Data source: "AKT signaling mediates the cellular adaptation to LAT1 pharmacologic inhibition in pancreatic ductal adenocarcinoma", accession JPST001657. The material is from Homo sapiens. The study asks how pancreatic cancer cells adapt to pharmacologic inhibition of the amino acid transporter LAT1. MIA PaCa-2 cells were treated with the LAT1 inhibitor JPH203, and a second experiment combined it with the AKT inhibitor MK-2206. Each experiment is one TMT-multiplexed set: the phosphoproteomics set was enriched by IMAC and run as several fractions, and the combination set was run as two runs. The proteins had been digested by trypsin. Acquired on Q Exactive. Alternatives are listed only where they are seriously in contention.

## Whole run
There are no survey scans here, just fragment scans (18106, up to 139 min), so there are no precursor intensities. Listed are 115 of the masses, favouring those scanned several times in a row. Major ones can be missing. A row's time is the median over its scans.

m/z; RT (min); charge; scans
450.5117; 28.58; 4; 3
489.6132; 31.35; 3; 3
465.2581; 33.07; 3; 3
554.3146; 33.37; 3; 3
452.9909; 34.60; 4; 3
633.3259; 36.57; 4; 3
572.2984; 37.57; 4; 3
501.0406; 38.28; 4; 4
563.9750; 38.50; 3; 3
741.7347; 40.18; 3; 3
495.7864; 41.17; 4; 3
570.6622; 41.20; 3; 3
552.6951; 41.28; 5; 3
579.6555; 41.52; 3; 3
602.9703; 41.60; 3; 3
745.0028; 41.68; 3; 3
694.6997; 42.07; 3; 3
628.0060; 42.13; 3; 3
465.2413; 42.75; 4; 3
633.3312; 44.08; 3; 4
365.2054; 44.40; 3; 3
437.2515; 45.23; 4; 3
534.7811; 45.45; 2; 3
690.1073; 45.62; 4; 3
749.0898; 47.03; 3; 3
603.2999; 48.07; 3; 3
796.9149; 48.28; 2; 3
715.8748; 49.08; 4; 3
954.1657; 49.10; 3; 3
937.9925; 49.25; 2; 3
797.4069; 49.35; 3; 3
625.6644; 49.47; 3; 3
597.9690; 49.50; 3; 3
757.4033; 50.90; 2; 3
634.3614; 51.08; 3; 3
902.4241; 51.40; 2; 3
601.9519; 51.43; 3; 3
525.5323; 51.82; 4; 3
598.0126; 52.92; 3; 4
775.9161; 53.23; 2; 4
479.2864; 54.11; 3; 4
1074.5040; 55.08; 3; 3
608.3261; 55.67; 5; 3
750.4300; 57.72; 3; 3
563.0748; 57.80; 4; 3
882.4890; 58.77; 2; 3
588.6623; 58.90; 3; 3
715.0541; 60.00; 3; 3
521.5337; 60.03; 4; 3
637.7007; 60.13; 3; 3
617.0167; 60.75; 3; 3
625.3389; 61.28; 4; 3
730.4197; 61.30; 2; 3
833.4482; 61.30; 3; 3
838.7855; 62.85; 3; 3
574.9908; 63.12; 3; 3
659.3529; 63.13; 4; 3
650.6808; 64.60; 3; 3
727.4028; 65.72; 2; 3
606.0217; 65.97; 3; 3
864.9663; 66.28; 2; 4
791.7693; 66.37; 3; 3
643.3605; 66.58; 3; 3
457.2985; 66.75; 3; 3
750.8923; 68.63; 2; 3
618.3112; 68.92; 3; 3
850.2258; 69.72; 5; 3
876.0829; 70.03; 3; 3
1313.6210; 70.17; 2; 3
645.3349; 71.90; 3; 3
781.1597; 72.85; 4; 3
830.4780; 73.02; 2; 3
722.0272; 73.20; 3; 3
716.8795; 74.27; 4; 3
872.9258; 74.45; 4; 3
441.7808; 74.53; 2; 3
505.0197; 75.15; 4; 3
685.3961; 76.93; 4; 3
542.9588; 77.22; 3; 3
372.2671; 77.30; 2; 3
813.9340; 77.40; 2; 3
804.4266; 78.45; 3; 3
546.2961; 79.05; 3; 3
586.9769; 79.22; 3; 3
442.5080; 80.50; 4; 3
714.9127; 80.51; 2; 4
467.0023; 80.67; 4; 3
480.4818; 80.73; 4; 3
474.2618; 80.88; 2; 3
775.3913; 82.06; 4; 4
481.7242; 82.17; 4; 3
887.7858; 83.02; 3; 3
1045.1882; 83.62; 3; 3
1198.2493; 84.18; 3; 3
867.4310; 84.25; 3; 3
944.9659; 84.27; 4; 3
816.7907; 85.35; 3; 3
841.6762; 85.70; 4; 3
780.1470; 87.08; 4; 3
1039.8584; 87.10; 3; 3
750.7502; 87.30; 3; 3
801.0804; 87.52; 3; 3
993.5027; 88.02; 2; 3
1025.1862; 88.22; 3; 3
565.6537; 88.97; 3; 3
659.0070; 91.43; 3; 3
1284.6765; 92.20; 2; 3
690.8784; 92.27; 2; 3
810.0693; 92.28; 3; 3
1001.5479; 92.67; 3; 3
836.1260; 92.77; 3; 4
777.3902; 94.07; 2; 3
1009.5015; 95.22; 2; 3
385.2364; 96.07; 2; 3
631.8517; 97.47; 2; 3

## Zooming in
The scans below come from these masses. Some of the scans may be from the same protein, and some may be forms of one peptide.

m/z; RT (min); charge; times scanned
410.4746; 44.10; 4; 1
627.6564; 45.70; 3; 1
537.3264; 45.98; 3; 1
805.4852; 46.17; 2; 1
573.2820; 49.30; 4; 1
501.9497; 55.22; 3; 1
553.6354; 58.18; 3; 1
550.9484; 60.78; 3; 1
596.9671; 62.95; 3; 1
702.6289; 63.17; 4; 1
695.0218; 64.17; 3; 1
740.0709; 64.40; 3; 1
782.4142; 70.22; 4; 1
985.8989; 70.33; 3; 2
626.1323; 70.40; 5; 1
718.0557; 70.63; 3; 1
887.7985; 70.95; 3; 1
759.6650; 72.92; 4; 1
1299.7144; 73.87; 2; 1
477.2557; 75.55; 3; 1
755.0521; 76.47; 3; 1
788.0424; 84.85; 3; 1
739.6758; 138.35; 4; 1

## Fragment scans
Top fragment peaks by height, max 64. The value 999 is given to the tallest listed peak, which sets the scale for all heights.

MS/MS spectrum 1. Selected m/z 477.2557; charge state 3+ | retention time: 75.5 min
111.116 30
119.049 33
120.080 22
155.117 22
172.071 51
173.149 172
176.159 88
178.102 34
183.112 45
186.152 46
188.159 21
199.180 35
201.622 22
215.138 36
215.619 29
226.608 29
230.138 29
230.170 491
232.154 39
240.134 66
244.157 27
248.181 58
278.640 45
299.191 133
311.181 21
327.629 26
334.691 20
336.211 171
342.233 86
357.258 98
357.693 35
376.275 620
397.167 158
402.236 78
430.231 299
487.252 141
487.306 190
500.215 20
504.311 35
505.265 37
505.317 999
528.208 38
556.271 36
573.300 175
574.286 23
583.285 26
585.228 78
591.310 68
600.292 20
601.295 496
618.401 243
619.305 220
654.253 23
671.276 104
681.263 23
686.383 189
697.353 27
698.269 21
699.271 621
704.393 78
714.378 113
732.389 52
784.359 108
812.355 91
Assignment: [TMT6plex]-S[Phospho]MGNLLEK[TMT6plex]
Probability correct: 0.99
Alternative assignments: none
Peak identities: 505.317 y2; 699.271 b4; 376.275 y1; 601.295 b4-H3PO4; 230.170 cleaved tag; 430.231 b2-H3PO4; 618.401 y3; 487.306 y2-H2O; 397.167 b1; 487.252 b3-H3PO4; 714.378 b5-H3PO4; 784.359 a5; 671.276 a4; 812.355 b5; 585.228 b3; 172.071 int GN; 528.208 b2; 244.157 y2-H2O 2+; 681.263 b4-H2O; 500.215 a2

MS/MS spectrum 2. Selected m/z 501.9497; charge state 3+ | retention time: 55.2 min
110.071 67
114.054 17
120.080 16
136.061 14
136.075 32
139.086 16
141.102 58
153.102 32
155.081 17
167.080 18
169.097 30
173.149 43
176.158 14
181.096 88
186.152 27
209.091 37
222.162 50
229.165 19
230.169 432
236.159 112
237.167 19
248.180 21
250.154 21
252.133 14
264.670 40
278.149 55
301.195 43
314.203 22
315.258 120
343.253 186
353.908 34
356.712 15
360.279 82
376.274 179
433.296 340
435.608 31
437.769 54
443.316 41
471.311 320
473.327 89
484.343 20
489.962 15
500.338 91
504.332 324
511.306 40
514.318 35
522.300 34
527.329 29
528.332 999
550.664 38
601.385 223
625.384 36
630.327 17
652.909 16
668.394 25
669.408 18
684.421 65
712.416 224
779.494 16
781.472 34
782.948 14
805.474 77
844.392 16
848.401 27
Assignment: [TMT6plex]-LQGPPT[Phospho]PAGK[TMT6plex]
Probability correct: 0.99
Alternative assignments: none
Peak identities: 528.332 b3; 230.169 cleaved tag; 433.296 y2; 504.332 y3; 471.311 b2; 601.385 y4; 343.253 b1; 376.274 y1; 315.258 a1; 500.338 a3; 805.474 b6-H3PO4; 684.421 y5-H3PO4; 141.102 int PA-CO; 301.195 y4 2+; 443.316 a2; 511.306 b3-NH3; 625.384 b4; 781.472 y6-H3PO4; 169.097 int PA; 155.081 int GP; 252.133 int GPP

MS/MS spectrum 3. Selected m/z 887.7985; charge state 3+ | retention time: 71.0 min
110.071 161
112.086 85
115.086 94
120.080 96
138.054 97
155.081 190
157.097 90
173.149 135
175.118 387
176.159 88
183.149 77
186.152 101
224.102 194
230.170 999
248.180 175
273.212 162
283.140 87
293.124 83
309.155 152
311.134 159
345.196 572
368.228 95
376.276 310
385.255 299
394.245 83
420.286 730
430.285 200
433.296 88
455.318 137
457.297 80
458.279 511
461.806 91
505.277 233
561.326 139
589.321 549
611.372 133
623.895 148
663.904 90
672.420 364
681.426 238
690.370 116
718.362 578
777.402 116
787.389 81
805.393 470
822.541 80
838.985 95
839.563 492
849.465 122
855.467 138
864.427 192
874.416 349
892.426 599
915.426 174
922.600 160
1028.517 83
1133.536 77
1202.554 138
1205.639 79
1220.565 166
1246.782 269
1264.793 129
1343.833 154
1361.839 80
Assignment: [TMT6plex]-DIMESSPGSSPPNLT[Phospho]PK[TMT6plex]PLR
Probability correct: 0.98
Alternative assignments: none
Peak identities: 230.170 cleaved tag; 420.286 y5 2+; 892.426 b6; 718.362 b4; 345.196 b1; 589.321 b3; 458.279 b2; 839.563 y5; 805.393 b5; 175.118 y1; 672.420 y10-H3PO4 2+; 874.416 b6-H2O; 385.255 y3; 1246.782 y9-H3PO4; 430.285 a2; 864.427 a6; 155.081 int PG; 1220.565 b10; 922.600 y6-H3PO4; 1343.833 y10-H3PO4; 309.155 int PPN; 623.895 y9-H3PO4 2+; 561.326 a3; 1202.554 b10-H2O; 455.318 int PK[TMT6plex]; 690.370 a4; 777.402 a5; 368.228 y3-NH3; 461.806 y6-H3PO4 2+; 112.086 Imm-R-NH3; 1028.517 y17-NH3 2+; 787.389 b5-H2O; 822.541 y5-NH3; 1133.536 b9

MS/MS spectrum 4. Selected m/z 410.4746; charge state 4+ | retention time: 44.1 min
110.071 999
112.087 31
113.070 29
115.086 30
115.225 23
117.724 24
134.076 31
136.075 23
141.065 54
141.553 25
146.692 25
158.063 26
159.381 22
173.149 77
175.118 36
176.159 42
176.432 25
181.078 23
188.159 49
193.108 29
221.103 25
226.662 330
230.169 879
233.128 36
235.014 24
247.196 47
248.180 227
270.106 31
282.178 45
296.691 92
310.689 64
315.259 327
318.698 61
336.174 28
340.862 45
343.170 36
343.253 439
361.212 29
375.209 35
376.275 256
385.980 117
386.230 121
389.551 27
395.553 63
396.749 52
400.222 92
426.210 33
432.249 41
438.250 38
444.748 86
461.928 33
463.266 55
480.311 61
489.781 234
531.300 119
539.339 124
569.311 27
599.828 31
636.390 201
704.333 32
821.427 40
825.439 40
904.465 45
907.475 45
Assignment: [TMT6plex]-IHT[Phospho]GERPYK[TMT6plex]
Probability correct: 0.90
Alternative assignments: [TMT6plex]-LHT[Phospho]GERPYK[TMT6plex] - 0.10
Mass alone cannot separate the I and L versions.
Peak identities (first sequence): 110.071 Imm-H; 230.169 cleaved tag; 343.253 b1; 315.259 a1; 376.275 y1; 489.781 y6 2+; 636.390 y3; 539.339 y2; 386.230 precursor-H3PO4 4+ isotope; 531.300 y7-H3PO4 2+; 385.980 precursor-H3PO4 4+; 310.689 b4-H3PO4 2+; 318.698 y3 2+; 480.311 b2; 396.749 y4 2+; 282.178 b3-H3PO4 2+; 343.170 int GER; 375.209 b5-H3PO4 2+; 599.828 y8-H3PO4 2+; 112.087 Imm-R-NH3; 136.075 Imm-Y

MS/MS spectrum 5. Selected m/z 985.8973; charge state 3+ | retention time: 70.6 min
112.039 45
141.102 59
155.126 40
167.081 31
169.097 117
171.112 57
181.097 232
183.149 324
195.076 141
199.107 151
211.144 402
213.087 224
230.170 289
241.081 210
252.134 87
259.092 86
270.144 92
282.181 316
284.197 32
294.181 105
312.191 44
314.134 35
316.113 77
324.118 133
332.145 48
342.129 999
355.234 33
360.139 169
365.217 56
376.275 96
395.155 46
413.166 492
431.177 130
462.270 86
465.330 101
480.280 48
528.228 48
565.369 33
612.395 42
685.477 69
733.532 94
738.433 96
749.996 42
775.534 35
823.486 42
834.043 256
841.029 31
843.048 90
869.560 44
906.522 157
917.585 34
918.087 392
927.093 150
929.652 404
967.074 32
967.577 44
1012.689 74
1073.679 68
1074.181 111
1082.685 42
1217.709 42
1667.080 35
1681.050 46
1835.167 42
Assignment: [Acetyl]-SETAPLAPTIPAPAEK[TMT6plex]T[Phospho]PVK[TMT6plex]K[TMT6plex]
Probability correct: 0.99
Alternative assignments: none
Peak identities: 342.129 b3-H2O; 413.166 b4-H2O; 929.652 y4; 211.144 int PL; 918.087 y11-H3PO4 2+; 183.149 int PL-CO; 282.181 int APL; 230.170 cleaved tag; 834.043 y9-H3PO4 2+; 181.097 int PT-H2O; 241.081 b2-H2O; 360.139 b3; 199.107 int PT; 431.177 b4; 169.097 int AP; 1074.181 y14-H3PO4 2+ isotope; 294.181 int PTI-H2O; 465.330 y4 2+; 376.275 y1; 733.532 y2; 270.144 int TAP; 252.134 int TAP-H2O; 259.092 b2; 1012.689 y5-H3PO4; 685.477 y6-H3PO4 2+; 1073.679 y14-H3PO4 2+; 141.102 int AP-CO; 171.112 int PT-CO; 480.280 int PLAPT; 332.145 a3; 528.228 b5; 869.560 y10-H3PO4 2+; 312.191 int PTI; 967.577 y11 2+ isotope; 749.996 y7-H3PO4 2+; 823.486 int PAPAEK[TMT6plex]; 1835.167 y11-H3PO4; 1667.080 y9-H3PO4; 967.074 y11 2+

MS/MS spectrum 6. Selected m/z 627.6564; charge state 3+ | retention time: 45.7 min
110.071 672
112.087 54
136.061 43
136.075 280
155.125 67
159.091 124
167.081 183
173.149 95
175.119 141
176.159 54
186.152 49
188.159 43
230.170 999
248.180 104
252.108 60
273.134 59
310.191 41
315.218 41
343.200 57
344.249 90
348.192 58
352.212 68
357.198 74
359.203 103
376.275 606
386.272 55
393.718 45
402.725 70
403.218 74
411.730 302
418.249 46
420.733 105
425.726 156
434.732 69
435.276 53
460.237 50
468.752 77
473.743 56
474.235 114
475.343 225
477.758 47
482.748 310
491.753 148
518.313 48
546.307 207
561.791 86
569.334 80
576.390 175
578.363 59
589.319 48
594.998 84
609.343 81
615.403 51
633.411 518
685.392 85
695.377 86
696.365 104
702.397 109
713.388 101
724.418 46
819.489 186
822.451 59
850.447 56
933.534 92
Assignment: [TMT6plex]-RGGSGS[Phospho]HNWGTVK[TMT6plex]
Probability correct: 0.50
Alternative assignments: [TMT6plex]-RGGS[Phospho]GSHNWGTVK[TMT6plex] - 0.50
Same sequence; the site is what is uncertain.
Peak identities (first sequence): 230.170 cleaved tag; 110.071 Imm-H; 376.275 y1; 633.411 y4; 482.748 b8-H3PO4 2+; 475.343 y2; 819.489 y5; 576.390 y3; 425.726 b7-H3PO4 2+; 159.091 Imm-W; 713.388 b6-H3PO4; 933.534 y6; 594.998 precursor-H3PO4 3+; 569.334 b4-H2O; 357.198 b6-H3PO4 2+; 252.108 int HN; 850.447 b7-H3PO4; 386.272 b1; 112.087 Imm-R-NH3; 615.403 y4-H2O

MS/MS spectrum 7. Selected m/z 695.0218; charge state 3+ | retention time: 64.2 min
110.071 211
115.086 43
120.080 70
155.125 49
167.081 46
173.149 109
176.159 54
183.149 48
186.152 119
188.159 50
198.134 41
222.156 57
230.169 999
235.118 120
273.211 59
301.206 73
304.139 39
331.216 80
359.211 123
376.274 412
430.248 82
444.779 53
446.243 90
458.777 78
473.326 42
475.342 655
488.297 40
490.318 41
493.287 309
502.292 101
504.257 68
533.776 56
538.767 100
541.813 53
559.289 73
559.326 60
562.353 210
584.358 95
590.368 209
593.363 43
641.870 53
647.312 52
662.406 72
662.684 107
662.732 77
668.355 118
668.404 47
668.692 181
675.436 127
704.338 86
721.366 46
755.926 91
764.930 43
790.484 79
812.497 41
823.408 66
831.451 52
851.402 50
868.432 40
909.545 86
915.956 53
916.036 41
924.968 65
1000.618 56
Assignment: [TMT6plex]-ESGGSGFRS[Phospho]PHLWK[TMT6plex]
Probability correct: 0.99
Alternative assignments: none
Peak identities: 230.169 cleaved tag; 376.274 y1; 110.071 Imm-H; 562.353 y2; 675.436 y3; 359.211 b1; 538.767 b9-H3PO4 2+; 446.243 b2; 704.338 b6; 909.545 y5; 331.216 a1; 120.080 Imm-F; 504.257 b8 2+; 823.408 a7; 647.312 b5; 851.402 b7; 812.497 y4

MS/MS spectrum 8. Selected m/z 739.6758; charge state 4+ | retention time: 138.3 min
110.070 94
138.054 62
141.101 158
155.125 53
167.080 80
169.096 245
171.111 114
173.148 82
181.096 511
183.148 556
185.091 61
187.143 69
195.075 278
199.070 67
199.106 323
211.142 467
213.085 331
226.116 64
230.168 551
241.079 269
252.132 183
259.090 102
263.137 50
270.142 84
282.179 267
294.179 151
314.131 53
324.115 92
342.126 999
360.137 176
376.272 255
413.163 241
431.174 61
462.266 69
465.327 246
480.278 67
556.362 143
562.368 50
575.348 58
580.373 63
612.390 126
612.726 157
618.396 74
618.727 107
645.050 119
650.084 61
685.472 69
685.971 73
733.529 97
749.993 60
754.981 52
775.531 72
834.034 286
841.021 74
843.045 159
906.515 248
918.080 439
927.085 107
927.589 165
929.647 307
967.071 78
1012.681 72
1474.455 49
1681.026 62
The same neutral mass as scan 5, at another charge, but 68 min later. The peaks in common include scan 5's b2, b3, b4, y1, y2, y4, y4 2+ and y11 2+.
Assignment: [Acetyl]-SETAPLAPTIPAPAEK[TMT6plex]T[Phospho]PVK[TMT6plex]K[TMT6plex]
Probability correct: 0.99
Alternative assignments: none
Peak identities: 342.126 b3-H2O; 230.168 cleaved tag; 918.080 y11-H3PO4 2+; 929.647 y4; 834.034 y9-H3PO4 2+; 241.079 b2-H2O; 282.179 int APL; 376.272 y1; 465.327 y4 2+; 413.163 b4-H2O; 252.132 int TAP-H2O; 360.137 b3; 645.050 y11 3+; 259.090 b2; 733.529 y2; 270.142 int TAP; 967.071 y11 2+; 685.971 y6-H3PO4 2+ isotope; 1012.681 y5-H3PO4; 685.472 y6-H3PO4 2+; 480.278 int PLAPT; 431.174 b4; 749.993 y7-H3PO4 2+

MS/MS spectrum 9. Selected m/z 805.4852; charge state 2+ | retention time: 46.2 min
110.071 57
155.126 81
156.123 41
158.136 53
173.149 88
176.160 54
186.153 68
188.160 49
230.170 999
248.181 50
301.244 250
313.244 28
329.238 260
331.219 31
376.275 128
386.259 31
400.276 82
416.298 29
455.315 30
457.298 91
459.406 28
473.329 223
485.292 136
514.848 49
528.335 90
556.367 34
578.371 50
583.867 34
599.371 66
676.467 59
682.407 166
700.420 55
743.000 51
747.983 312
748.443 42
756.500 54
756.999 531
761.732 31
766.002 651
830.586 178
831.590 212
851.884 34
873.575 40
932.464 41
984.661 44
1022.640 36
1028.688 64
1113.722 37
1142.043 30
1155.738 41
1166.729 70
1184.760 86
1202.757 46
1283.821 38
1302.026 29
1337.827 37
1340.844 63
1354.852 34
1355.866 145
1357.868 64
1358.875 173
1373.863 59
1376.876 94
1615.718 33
Assignment: [TMT6plex]-VAGAAT[Phospho]PK[TMT6plex]K[TMT6plex]
Probability correct: 0.98
Alternative assignments: none
Peak identities: 230.170 cleaved tag; 329.238 b1; 301.244 a1; 830.586 y3; 682.407 b6-H3PO4; 376.275 y1; 457.298 b3; 528.335 b4; 400.276 b2; 599.371 b5; 756.500 precursor-H3PO4 2+; 984.661 y5-H3PO4

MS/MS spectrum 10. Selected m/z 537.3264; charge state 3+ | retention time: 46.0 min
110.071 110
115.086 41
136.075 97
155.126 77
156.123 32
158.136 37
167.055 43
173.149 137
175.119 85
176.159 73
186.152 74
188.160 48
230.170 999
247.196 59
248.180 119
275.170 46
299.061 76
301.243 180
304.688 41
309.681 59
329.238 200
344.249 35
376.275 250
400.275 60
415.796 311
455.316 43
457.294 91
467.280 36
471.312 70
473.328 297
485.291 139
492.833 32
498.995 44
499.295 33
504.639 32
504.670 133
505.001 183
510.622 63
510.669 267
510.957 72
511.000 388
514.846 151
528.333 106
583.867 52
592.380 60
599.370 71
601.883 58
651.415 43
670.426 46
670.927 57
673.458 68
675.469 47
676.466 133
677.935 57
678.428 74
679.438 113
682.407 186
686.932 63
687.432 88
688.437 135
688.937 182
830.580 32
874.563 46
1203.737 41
Same neutral mass as scan 9, in a different charge state and at about the same time. Recurring here: that scan's b1, b2, b3, b4, b5, y1 and y3.
Assignment: [TMT6plex]-VAGAAT[Phospho]PK[TMT6plex]K[TMT6plex]
Probability correct: 0.98
Alternative assignments: none
Peak identities: 230.170 cleaved tag; 415.796 y3 2+; 376.275 y1; 329.238 b1; 682.407 b6-H3PO4; 505.001 precursor-H3PO4 3+ isotope; 301.243 a1; 504.670 precursor-H3PO4 3+; 528.333 b4; 457.294 b3; 599.370 b5; 400.275 b2; 592.380 y8-H3PO4 2+; 492.833 y5-H3PO4 2+; 830.580 y3

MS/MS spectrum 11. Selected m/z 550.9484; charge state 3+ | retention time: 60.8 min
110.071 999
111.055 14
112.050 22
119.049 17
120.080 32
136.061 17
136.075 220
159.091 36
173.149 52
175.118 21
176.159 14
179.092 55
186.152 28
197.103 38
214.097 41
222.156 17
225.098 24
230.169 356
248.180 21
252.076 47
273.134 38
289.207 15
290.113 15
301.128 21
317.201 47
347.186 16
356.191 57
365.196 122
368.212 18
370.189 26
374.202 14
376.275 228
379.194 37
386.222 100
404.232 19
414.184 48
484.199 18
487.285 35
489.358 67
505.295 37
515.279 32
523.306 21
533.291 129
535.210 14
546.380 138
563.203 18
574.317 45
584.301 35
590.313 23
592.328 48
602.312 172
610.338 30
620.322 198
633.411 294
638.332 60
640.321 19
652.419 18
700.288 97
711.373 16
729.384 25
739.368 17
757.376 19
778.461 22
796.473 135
Assignment: [TMT6plex]-SS[Phospho]FSHYSGLK[TMT6plex]
Probability correct: 0.95
Alternative assignments: none
Peak identities: 110.071 Imm-H; 230.169 cleaved tag; 633.411 y4; 376.275 y1; 136.075 Imm-Y; 620.322 b4-H3PO4; 546.380 y3; 796.473 y5; 533.291 b3-H3PO4; 386.222 b2-H3PO4; 700.288 b4-H2O; 489.358 y2; 317.201 b1; 197.103 int SH-CO; 273.134 int HY-CO; 379.194 b5-H3PO4 2+; 120.080 Imm-F; 225.098 int SH; 778.461 y5-H2O; 301.128 int HY; 757.376 b5-H3PO4; 484.199 b2; 289.207 a1

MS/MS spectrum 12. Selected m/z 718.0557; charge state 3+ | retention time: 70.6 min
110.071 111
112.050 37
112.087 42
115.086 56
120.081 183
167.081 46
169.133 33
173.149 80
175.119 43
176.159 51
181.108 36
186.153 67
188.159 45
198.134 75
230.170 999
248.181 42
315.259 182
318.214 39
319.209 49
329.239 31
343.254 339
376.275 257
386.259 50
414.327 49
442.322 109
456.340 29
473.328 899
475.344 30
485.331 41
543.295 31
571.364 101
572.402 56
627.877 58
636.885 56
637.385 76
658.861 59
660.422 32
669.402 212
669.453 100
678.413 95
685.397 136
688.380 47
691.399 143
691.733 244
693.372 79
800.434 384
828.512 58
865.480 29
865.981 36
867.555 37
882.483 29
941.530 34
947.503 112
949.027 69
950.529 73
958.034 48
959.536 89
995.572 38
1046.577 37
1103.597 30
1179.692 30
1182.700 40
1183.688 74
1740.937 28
Assignment: [TMT6plex]-LVENDFVGGRS[Phospho]PVPK[TMT6plex]
Probability correct: 0.99
Alternative assignments: none
Peak identities: 230.170 cleaved tag; 473.328 y2; 800.434 b5; 343.254 b1; 376.275 y1; 120.081 Imm-F; 315.259 a1; 947.503 b6; 442.322 b2; 571.364 b3; 669.453 y4; 693.372 b11-H3PO4 2+; 658.861 b10 2+; 627.877 y10-H3PO4 2+; 572.402 y3; 414.327 a2; 112.087 Imm-R-NH3; 1046.577 b7; 1103.597 b8

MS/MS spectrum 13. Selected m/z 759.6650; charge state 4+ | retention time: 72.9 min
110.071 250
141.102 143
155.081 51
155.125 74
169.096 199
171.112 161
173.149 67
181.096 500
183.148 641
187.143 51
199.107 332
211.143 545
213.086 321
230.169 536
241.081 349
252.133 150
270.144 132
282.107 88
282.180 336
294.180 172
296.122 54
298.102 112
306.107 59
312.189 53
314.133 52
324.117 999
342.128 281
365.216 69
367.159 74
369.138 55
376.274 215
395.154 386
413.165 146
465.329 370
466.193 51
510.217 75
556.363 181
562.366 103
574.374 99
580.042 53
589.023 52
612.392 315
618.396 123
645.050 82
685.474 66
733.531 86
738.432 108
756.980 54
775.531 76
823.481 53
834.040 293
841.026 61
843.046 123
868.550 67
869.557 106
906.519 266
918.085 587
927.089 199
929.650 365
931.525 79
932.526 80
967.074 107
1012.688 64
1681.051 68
Assignment: [Acetyl]-SET[Phospho]APLAPTIPAPAEK[TMT6plex]T[Phospho]PVK[TMT6plex]K[TMT6plex]
Probability correct: 0.45
Alternative assignments: [Acetyl]-S[Phospho]ETAPLAPTIPAPAEK[TMT6plex]T[Phospho]PVK[TMT6plex]K[TMT6plex] - 0.45; [Acetyl]-SETAPLAPT[Phospho]IPAPAEK[TMT6plex]T[Phospho]PVK[TMT6plex]K[TMT6plex] - 0.05
Same sequence; the site is what is uncertain.
Peak identities (first sequence): 918.085 y11-H3PO4 2+; 230.169 cleaved tag; 465.329 y4 2+; 929.650 y4; 241.081 b2-H2O; 282.180 int APL; 834.040 y9-H3PO4 2+; 342.128 b3-H3PO4; 376.274 y1; 294.180 int PTI-H2O; 252.133 int APT-H2O; 413.165 b4-H3PO4; 270.144 int APT; 967.074 y11 2+; 869.557 y10-H3PO4 2+; 733.531 y2; 645.050 y11 3+; 510.217 b5-H3PO4; 685.474 y6-H3PO4 2+; 1012.688 y5-H3PO4; 312.189 int PTI; 823.481 int PAPAEK[TMT6plex]; 589.023 y9 3+

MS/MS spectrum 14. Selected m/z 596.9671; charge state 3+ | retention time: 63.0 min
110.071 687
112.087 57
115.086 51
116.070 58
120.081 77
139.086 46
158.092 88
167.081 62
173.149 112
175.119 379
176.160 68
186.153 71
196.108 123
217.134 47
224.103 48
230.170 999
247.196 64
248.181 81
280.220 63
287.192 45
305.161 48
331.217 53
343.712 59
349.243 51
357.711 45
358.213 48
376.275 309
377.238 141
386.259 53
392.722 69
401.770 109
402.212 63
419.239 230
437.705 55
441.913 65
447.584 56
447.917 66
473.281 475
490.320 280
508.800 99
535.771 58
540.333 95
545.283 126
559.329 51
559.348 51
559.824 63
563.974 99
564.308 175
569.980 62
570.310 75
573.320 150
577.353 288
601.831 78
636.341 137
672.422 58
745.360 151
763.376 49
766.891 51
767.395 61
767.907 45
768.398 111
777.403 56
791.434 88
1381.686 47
Assignment: [TMT6plex]-K[TMT6plex]GWDAEGS[Phospho]PFR with an M+1 precursor
Probability correct: 0.99
Alternative assignments: none
Peak identities: 230.170 cleaved tag; 473.281 b4 2+; 175.119 y1; 419.239 y3; 564.308 precursor-H3PO4 3+ isotope; 745.360 y7-H3PO4; 573.320 b6 2+; 636.341 b8-H3PO4 2+; 545.283 y5-H3PO4; 563.974 precursor-H3PO4 3+; 508.800 b5 2+; 158.092 y1-NH3; 601.831 b7 2+; 120.081 Imm-F; 402.212 y3-NH3; 112.087 Imm-R-NH3; 305.161 y2-NH3

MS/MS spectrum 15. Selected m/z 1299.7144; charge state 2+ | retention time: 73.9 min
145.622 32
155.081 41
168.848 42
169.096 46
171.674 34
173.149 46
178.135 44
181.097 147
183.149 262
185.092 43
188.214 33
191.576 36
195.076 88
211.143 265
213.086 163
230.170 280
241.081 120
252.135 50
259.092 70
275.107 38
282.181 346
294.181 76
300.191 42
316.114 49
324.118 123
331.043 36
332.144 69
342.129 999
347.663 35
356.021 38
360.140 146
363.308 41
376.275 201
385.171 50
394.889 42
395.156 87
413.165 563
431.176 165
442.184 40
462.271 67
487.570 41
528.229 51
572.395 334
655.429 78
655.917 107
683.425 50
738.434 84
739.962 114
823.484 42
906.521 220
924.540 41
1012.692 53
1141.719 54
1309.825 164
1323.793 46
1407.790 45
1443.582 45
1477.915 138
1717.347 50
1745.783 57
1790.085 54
Relative to scan 5, this peptide measures about 357.26 Da lighter. Shared peaks include that scan's b2, b3, b4, b5 and y1. Shifted by that mass: that scan's y4 to 572.395 (y3 here).
Assignment: [Acetyl]-SETAPLAPTIPAPAEK[TMT6plex]T[Phospho]PVK[TMT6plex]
Probability correct: 0.99
Alternative assignments: none
Peak identities: 342.129 b3-H2O; 413.165 b4-H2O; 282.181 int APL; 572.395 y3; 230.170 cleaved tag; 211.143 int PL; 183.149 int PL-CO; 376.275 y1; 431.176 b4; 1309.825 y8-H3PO4; 360.140 b3; 1477.915 y10-H3PO4; 241.081 b2-H2O; 655.429 y4-H3PO4; 259.092 b2; 332.144 a3; 1012.692 y5-H3PO4; 528.229 b5; 169.096 int AP; 1407.790 y8; 823.484 int PAPAEK[TMT6plex]

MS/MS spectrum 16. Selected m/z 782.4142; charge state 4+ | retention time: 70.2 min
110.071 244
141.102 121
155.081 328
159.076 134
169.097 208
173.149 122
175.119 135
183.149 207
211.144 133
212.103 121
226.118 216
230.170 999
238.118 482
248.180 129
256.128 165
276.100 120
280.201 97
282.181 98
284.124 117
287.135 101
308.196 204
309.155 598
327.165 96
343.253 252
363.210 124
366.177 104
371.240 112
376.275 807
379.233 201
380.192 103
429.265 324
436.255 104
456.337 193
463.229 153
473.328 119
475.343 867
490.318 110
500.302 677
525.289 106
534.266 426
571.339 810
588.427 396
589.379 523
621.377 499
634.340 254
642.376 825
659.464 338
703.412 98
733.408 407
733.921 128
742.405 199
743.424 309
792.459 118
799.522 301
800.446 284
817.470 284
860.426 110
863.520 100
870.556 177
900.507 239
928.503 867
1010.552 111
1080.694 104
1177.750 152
Assignment: [TMT6plex]-GAAAAATGQPGTAPAGT[Phospho]PGAPPLAGM[Oxidation]AIVK[TMT6plex]
Probability correct: 0.50
Alternative assignments: [TMT6plex]-GAAAAATGQPGT[Phospho]APAGTPGAPPLAGM[Oxidation]AIVK[TMT6plex] - 0.40
Same sequence; the site is what is uncertain.
Peak identities (first sequence): 230.170 cleaved tag; 475.343 y2; 928.503 b9; 642.376 b6; 571.339 b5; 376.275 y1; 500.302 b4; 589.379 y10-CH4SO 2+; 621.377 y10 2+; 238.118 int PGT-H2O; 588.427 y3; 659.464 y4; 155.081 int PG; 429.265 b3; 743.424 b7; 799.522 y6-CH4SO; 800.446 b8; 900.507 a9; 226.118 int QP; 169.097 int AP; 183.149 int PL-CO; 308.196 int PPL; 379.233 int APPL; 870.556 y7-CH4SO; 256.128 int PGT; 1177.750 y10-CH4SO; 159.076 int TG; 211.144 int PL; 141.102 int AP-CO; 276.100 int AGM[Oxidation]; 436.255 int PPLAG; 1080.694 y9-CH4SO; 287.135 int TGQ; 863.520 y6; 282.181 int PLA; 327.165 int PGTA

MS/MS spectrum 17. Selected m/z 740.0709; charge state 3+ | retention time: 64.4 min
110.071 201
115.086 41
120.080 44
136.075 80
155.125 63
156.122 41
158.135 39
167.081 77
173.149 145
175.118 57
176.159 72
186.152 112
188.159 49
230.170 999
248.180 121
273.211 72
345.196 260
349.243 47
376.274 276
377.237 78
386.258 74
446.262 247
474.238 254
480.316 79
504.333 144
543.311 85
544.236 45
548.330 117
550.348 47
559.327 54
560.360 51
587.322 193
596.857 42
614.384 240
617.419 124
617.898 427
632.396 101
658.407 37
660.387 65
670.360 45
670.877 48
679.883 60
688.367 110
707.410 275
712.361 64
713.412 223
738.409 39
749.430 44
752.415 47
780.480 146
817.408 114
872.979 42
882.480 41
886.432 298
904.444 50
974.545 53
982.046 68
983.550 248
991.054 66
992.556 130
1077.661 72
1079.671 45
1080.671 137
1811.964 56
Assignment: [TMT6plex]-DELTES[Phospho]PK[TMT6plex]YIQK[TMT6plex]
Probability correct: 0.99
Alternative assignments: none
Peak identities: 230.170 cleaved tag; 617.898 y6 2+; 886.432 b6-H3PO4; 376.274 y1; 707.410 precursor-H3PO4 3+; 345.196 b1; 474.238 b2; 587.322 b3; 780.480 y4; 504.333 y2; 617.419 y3; 817.408 b5; 688.367 b4; 136.075 Imm-Y; 559.327 a3; 670.877 b8-H3PO4 2+; 670.360 b4-H2O; 872.979 y10 2+

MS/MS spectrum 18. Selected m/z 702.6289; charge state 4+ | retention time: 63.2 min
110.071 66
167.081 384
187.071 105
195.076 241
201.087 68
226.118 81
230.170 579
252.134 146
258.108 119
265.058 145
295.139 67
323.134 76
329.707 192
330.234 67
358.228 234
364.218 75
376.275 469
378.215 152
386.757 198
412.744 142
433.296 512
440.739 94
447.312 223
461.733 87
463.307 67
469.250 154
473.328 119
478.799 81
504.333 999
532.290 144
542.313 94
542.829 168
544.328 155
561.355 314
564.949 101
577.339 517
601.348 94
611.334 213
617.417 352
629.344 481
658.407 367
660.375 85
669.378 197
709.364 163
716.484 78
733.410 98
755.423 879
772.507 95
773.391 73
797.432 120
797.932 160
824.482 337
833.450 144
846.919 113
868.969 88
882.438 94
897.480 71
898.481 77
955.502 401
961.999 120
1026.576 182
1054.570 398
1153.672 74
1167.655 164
Assignment: [TMT6plex]-AGGK[TMT6plex]PSQS[Phospho]PSQEAAGEAVLGAK[TMT6plex]
Probability correct: 0.98
Alternative assignments: none
Peak identities: 504.333 y3; 230.170 cleaved tag; 577.339 b8-H3PO4 2+; 376.275 y1; 617.417 y4; 358.228 b2; 447.312 y2; 386.757 b4 2+; 669.378 b10-H3PO4 2+; 542.829 b7 2+; 709.364 b10-H2O 2+; 797.932 b12-H3PO4 2+; 833.450 b13-H3PO4 2+; 961.999 b16-H3PO4 2+; 258.108 int AGE; 846.919 b12 2+; 733.410 b11-H3PO4 2+; 772.507 b4; 882.438 b13 2+; 868.969 b14-H3PO4 2+; 478.799 b6 2+; 716.484 y5; 1153.672 b8-H3PO4; 773.391 b11-H2O 2+; 897.480 b15-H3PO4 2+; 330.234 a2

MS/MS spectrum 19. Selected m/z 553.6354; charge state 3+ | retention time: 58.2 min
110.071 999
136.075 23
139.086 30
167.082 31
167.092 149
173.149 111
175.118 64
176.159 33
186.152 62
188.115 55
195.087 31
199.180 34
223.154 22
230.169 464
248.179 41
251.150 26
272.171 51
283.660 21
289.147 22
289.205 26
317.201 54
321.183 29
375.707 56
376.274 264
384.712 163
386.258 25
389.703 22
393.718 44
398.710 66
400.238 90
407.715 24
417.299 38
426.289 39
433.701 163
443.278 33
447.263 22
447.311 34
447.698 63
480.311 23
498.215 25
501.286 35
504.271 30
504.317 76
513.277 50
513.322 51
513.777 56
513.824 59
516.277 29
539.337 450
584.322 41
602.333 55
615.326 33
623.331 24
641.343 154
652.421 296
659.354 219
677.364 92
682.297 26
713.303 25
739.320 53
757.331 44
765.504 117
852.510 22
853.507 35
Assignment: [TMT6plex]-ST[Phospho]TTGHLIYK[TMT6plex]
Probability correct: 0.90
Alternative assignments: none
Peak identities: 110.071 Imm-H; 230.169 cleaved tag; 539.337 y2; 652.421 y3; 376.274 y1; 659.354 b5-H3PO4; 167.092 int GH-CO; 765.504 y4; 400.238 b2-H3PO4; 398.710 b6-H3PO4 2+; 447.698 b6 2+; 602.333 b4-H3PO4; 317.201 b1; 739.320 b5-H2O; 757.331 b5; 501.286 b3-H3PO4; 195.087 int GH; 682.297 b4-H2O; 289.205 a1; 251.150 int HL; 498.215 b2; 136.075 Imm-Y; 223.154 int HL-CO

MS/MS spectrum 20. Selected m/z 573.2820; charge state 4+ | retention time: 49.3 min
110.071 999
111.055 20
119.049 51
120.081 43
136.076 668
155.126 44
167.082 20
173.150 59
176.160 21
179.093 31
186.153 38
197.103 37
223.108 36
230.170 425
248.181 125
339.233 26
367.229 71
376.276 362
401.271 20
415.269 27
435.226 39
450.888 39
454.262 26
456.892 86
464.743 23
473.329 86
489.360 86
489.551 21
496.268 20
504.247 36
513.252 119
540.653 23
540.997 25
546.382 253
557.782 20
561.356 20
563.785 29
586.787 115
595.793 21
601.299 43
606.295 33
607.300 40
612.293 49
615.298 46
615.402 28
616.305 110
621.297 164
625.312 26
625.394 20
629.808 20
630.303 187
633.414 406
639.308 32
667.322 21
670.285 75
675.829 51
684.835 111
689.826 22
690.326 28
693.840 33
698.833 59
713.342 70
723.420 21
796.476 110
Relative to scan 11, this peptide measures about 639.28 Da heavier. The peaks in common include that scan's y1, y2, y3, y4 and y5.
Assignment: [TMT6plex]-HSGSDRSS[Phospho]FSHYSGLK[TMT6plex]
Probability correct: 0.50
Alternative assignments: [TMT6plex]-HSGSDRS[Phospho]SFSHYSGLK[TMT6plex] - 0.45
Same sequence; the site is what is uncertain.
Peak identities (first sequence): 110.071 Imm-H; 136.076 Imm-Y; 230.170 cleaved tag; 633.414 y4; 376.276 y1; 546.382 y3; 630.303 b10-H3PO4 2+; 513.252 b8-H3PO4 2+; 586.787 b9-H3PO4 2+; 796.476 y5; 489.360 y2; 670.285 b10-H2O 2+; 367.229 b1; 713.342 b5; 698.833 b11-H3PO4 2+; 120.081 Imm-F; 435.226 b6 2+; 615.402 y4-H2O; 339.233 a1; 454.262 b2

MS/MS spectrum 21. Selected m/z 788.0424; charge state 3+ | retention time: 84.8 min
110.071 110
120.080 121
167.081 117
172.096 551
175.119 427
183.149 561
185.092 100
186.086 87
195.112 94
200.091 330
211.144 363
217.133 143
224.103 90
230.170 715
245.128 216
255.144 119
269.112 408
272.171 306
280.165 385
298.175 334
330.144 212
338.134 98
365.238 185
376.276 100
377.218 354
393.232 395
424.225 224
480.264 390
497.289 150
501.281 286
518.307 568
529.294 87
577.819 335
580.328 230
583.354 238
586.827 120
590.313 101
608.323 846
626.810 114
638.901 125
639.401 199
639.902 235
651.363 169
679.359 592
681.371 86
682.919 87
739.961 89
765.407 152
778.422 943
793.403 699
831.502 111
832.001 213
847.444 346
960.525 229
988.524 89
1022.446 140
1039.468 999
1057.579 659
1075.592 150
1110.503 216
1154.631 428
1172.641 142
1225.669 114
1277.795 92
Assignment: [TMT6plex]-YSQANMDAPPLS[Phospho]PYPFVR
Probability correct: 0.99
Alternative assignments: none
Peak identities: 1039.468 b7; 778.422 y6; 608.323 b3; 230.170 cleaved tag; 793.403 b5; 1057.579 y9-H3PO4; 679.359 b4; 518.307 y4; 183.149 int PL-CO; 1154.631 y10-H3PO4; 175.119 y1; 393.232 b1; 480.264 b2; 211.144 int PL; 847.444 y7-H3PO4; 577.819 y10-H3PO4 2+; 501.281 y4-NH3; 580.328 a3; 960.525 y8-H3PO4; 424.225 y7-H3PO4 2+; 1110.503 b8; 245.128 int PF; 365.238 a1; 651.363 a4; 765.407 a5; 217.133 int PF-CO; 1022.446 b7-NH3; 120.080 Imm-F; 1225.669 y11-H3PO4; 626.810 y10 2+; 590.313 b3-H2O; 195.112 int PP; 529.294 y9-H3PO4 2+; 186.086 int AN; 681.371 y5

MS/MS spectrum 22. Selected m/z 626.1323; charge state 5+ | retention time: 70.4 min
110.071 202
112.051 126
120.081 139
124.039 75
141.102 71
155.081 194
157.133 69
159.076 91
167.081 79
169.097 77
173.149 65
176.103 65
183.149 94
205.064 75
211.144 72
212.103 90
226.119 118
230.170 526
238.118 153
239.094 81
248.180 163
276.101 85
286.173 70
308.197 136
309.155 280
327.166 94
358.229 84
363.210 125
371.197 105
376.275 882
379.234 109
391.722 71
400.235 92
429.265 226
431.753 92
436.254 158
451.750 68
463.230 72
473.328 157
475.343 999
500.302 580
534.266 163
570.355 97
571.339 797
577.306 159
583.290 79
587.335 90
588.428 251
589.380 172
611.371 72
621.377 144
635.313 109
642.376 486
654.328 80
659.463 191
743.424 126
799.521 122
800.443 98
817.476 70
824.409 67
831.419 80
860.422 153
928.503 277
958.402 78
Assignment: [TMT6plex]-GAAAAATGQPGTAPAGT[Phospho]PGAPPLAGM[Oxidation]AIVK[TMT6plex]
Probability correct: 0.60
Alternative assignments: [TMT6plex]-GAAAAATGQPGT[Phospho]APAGTPGAPPLAGM[Oxidation]AIVK[TMT6plex] - 0.30
Same sequence; the site is what is uncertain.
Peak identities (first sequence): 475.343 y2; 376.275 y1; 571.339 b5; 500.302 b4; 230.170 cleaved tag; 642.376 b6; 928.503 b9; 588.428 y3; 429.265 b3; 155.081 int PG; 659.463 y4; 589.380 y10-CH4SO 2+; 436.254 int PPLAG; 621.377 y10 2+; 308.197 int PPL; 743.424 b7; 799.521 y6-CH4SO; 226.119 int QP; 379.234 int APPL; 800.443 b8; 327.166 int PGTA; 183.149 int PL-CO; 159.076 int TG; 276.101 int AGM[Oxidation]; 358.229 b2; 583.290 int PPLAGM[Oxidation]; 169.097 int AP; 205.064 int GM[Oxidation]; 211.144 int PL; 141.102 int AP-CO

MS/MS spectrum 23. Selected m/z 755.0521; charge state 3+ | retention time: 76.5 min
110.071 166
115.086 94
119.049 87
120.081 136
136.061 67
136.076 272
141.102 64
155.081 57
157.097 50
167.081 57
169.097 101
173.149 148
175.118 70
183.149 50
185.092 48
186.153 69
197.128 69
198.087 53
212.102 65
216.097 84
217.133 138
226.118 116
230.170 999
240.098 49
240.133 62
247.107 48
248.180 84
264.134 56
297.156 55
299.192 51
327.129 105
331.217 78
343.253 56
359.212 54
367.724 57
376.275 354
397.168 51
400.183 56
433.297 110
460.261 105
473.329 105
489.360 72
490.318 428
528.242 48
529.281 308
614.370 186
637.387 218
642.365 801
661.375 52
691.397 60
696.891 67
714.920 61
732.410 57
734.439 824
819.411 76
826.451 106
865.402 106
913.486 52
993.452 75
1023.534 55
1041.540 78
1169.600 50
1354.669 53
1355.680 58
Assignment: [TMT6plex]-TES[Phospho]LPSSQQYVPFGGK[TMT6plex]
Probability correct: 0.95
Alternative assignments: none
Peak identities: 230.170 cleaved tag; 734.439 y5; 642.365 b4-H3PO4; 490.318 y3; 376.275 y1; 529.281 b3-H3PO4; 136.076 Imm-Y; 637.387 y4; 120.081 Imm-F; 433.297 y2; 826.451 b6-H3PO4; 460.261 b2; 216.097 int SQ; 331.217 b1; 1041.540 b8-H3PO4; 993.452 b7-H2O; 197.128 int VP; 367.724 y5 2+; 167.081 int PS-H2O; 400.183 int PSSQ; 359.212 y5-NH3 2+; 198.087 int SQ-H2O; 913.486 b7-H3PO4; 1169.600 b9-H3PO4; 157.097 int PS-CO; 528.242 int PSSQQ; 185.092 int PS

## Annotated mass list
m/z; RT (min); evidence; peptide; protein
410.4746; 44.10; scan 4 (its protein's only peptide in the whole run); [TMT6plex]-IHT[Phospho]GERPYK[TMT6plex]; ZSCAN12 (or a close relative) (rests on one peptide)
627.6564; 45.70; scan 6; [TMT6plex]-RGGSGS[Phospho]HNWGTVK[TMT6plex] (site uncertain); SERBP1
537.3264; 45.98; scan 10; [TMT6plex]-VAGAAT[Phospho]PK[TMT6plex]K[TMT6plex]; H1-3
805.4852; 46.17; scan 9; [TMT6plex]-VAGAAT[Phospho]PK[TMT6plex]K[TMT6plex]; H1-3
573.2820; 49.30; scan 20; [TMT6plex]-HSGSDRSS[Phospho]FSHYSGLK[TMT6plex] (site uncertain); SERBP1
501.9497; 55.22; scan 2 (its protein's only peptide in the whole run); [TMT6plex]-LQGPPT[Phospho]PAGK[TMT6plex]; IRX5 (rests on one peptide)
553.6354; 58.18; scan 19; [TMT6plex]-ST[Phospho]TTGHLIYK[TMT6plex]; EEF1A1 (or a close relative)
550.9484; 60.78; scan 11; [TMT6plex]-SS[Phospho]FSHYSGLK[TMT6plex]; SERBP1
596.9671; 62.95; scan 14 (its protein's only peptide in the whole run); [TMT6plex]-K[TMT6plex]GWDAEGS[Phospho]PFR with an M+1 precursor; NUDCD3 (rests on one peptide)
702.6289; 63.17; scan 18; [TMT6plex]-AGGK[TMT6plex]PSQS[Phospho]PSQEAAGEAVLGAK[TMT6plex]; ABL1 (or a close relative)
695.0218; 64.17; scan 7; [TMT6plex]-ESGGSGFRS[Phospho]PHLWK[TMT6plex]; ABL1 (or a close relative)
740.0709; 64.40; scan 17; [TMT6plex]-DELTES[Phospho]PK[TMT6plex]YIQK[TMT6plex]; SERBP1
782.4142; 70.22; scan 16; [TMT6plex]-GAAAAATGQPGTAPAGT[Phospho]PGAPPLAGM[Oxidation]AIVK[TMT6plex] (site uncertain); TRIM28
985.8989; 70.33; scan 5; [Acetyl]-SETAPLAPTIPAPAEK[TMT6plex]T[Phospho]PVK[TMT6plex]K[TMT6plex]; H1-3
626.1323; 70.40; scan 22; [TMT6plex]-GAAAAATGQPGTAPAGT[Phospho]PGAPPLAGM[Oxidation]AIVK[TMT6plex] (site uncertain); TRIM28
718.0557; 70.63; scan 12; [TMT6plex]-LVENDFVGGRS[Phospho]PVPK[TMT6plex]; PKP2
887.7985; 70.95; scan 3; [TMT6plex]-DIMESSPGSSPPNLT[Phospho]PK[TMT6plex]PLR; ABL1 (or a close relative)
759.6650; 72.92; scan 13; [Acetyl]-SET[Phospho]APLAPTIPAPAEK[TMT6plex]T[Phospho]PVK[TMT6plex]K[TMT6plex] (site uncertain); H1-3
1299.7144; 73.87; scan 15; [Acetyl]-SETAPLAPTIPAPAEK[TMT6plex]T[Phospho]PVK[TMT6plex]; H1-3
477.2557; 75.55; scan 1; [TMT6plex]-S[Phospho]MGNLLEK[TMT6plex]; PKP2
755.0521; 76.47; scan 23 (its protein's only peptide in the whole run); [TMT6plex]-TES[Phospho]LPSSQQYVPFGGK[TMT6plex]; TIAM1 (rests on one peptide)
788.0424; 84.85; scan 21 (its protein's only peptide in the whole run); [TMT6plex]-YSQANMDAPPLS[Phospho]PYPFVR; RBL2 (rests on one peptide)
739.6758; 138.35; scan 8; [Acetyl]-SETAPLAPTIPAPAEK[TMT6plex]T[Phospho]PVK[TMT6plex]K[TMT6plex]; H1-3

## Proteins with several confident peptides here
- Scans 1 and 12: 2 peptides of Plakophilin-2 (PKP2, Q99959). These scans cover residues 92-106 and 251-258 of its 881 residues.
- Scans 3, 7 and 18: 3 peptides of Isoform IB of Tyrosine-protein kinase ABL1 (ABL1, P00519-2). These scans cover residues 694-707, 819-838 and 929-950 of its 1149 residues. Each could also come from a close relative.
- Scans 5, 8, 9, 10, 13 and 15: 3 peptides of Histone H1.3 (H1-3, P16402). These scans cover residues 2-22 and 142-150 of its 221 residues.
- Scans 6, 11, 17 and 20: 4 peptides of SERPINE1 mRNA-binding protein 1 (SERBP1, Q8NC51). These scans cover residues 196-211 and 216-240 of its 408 residues.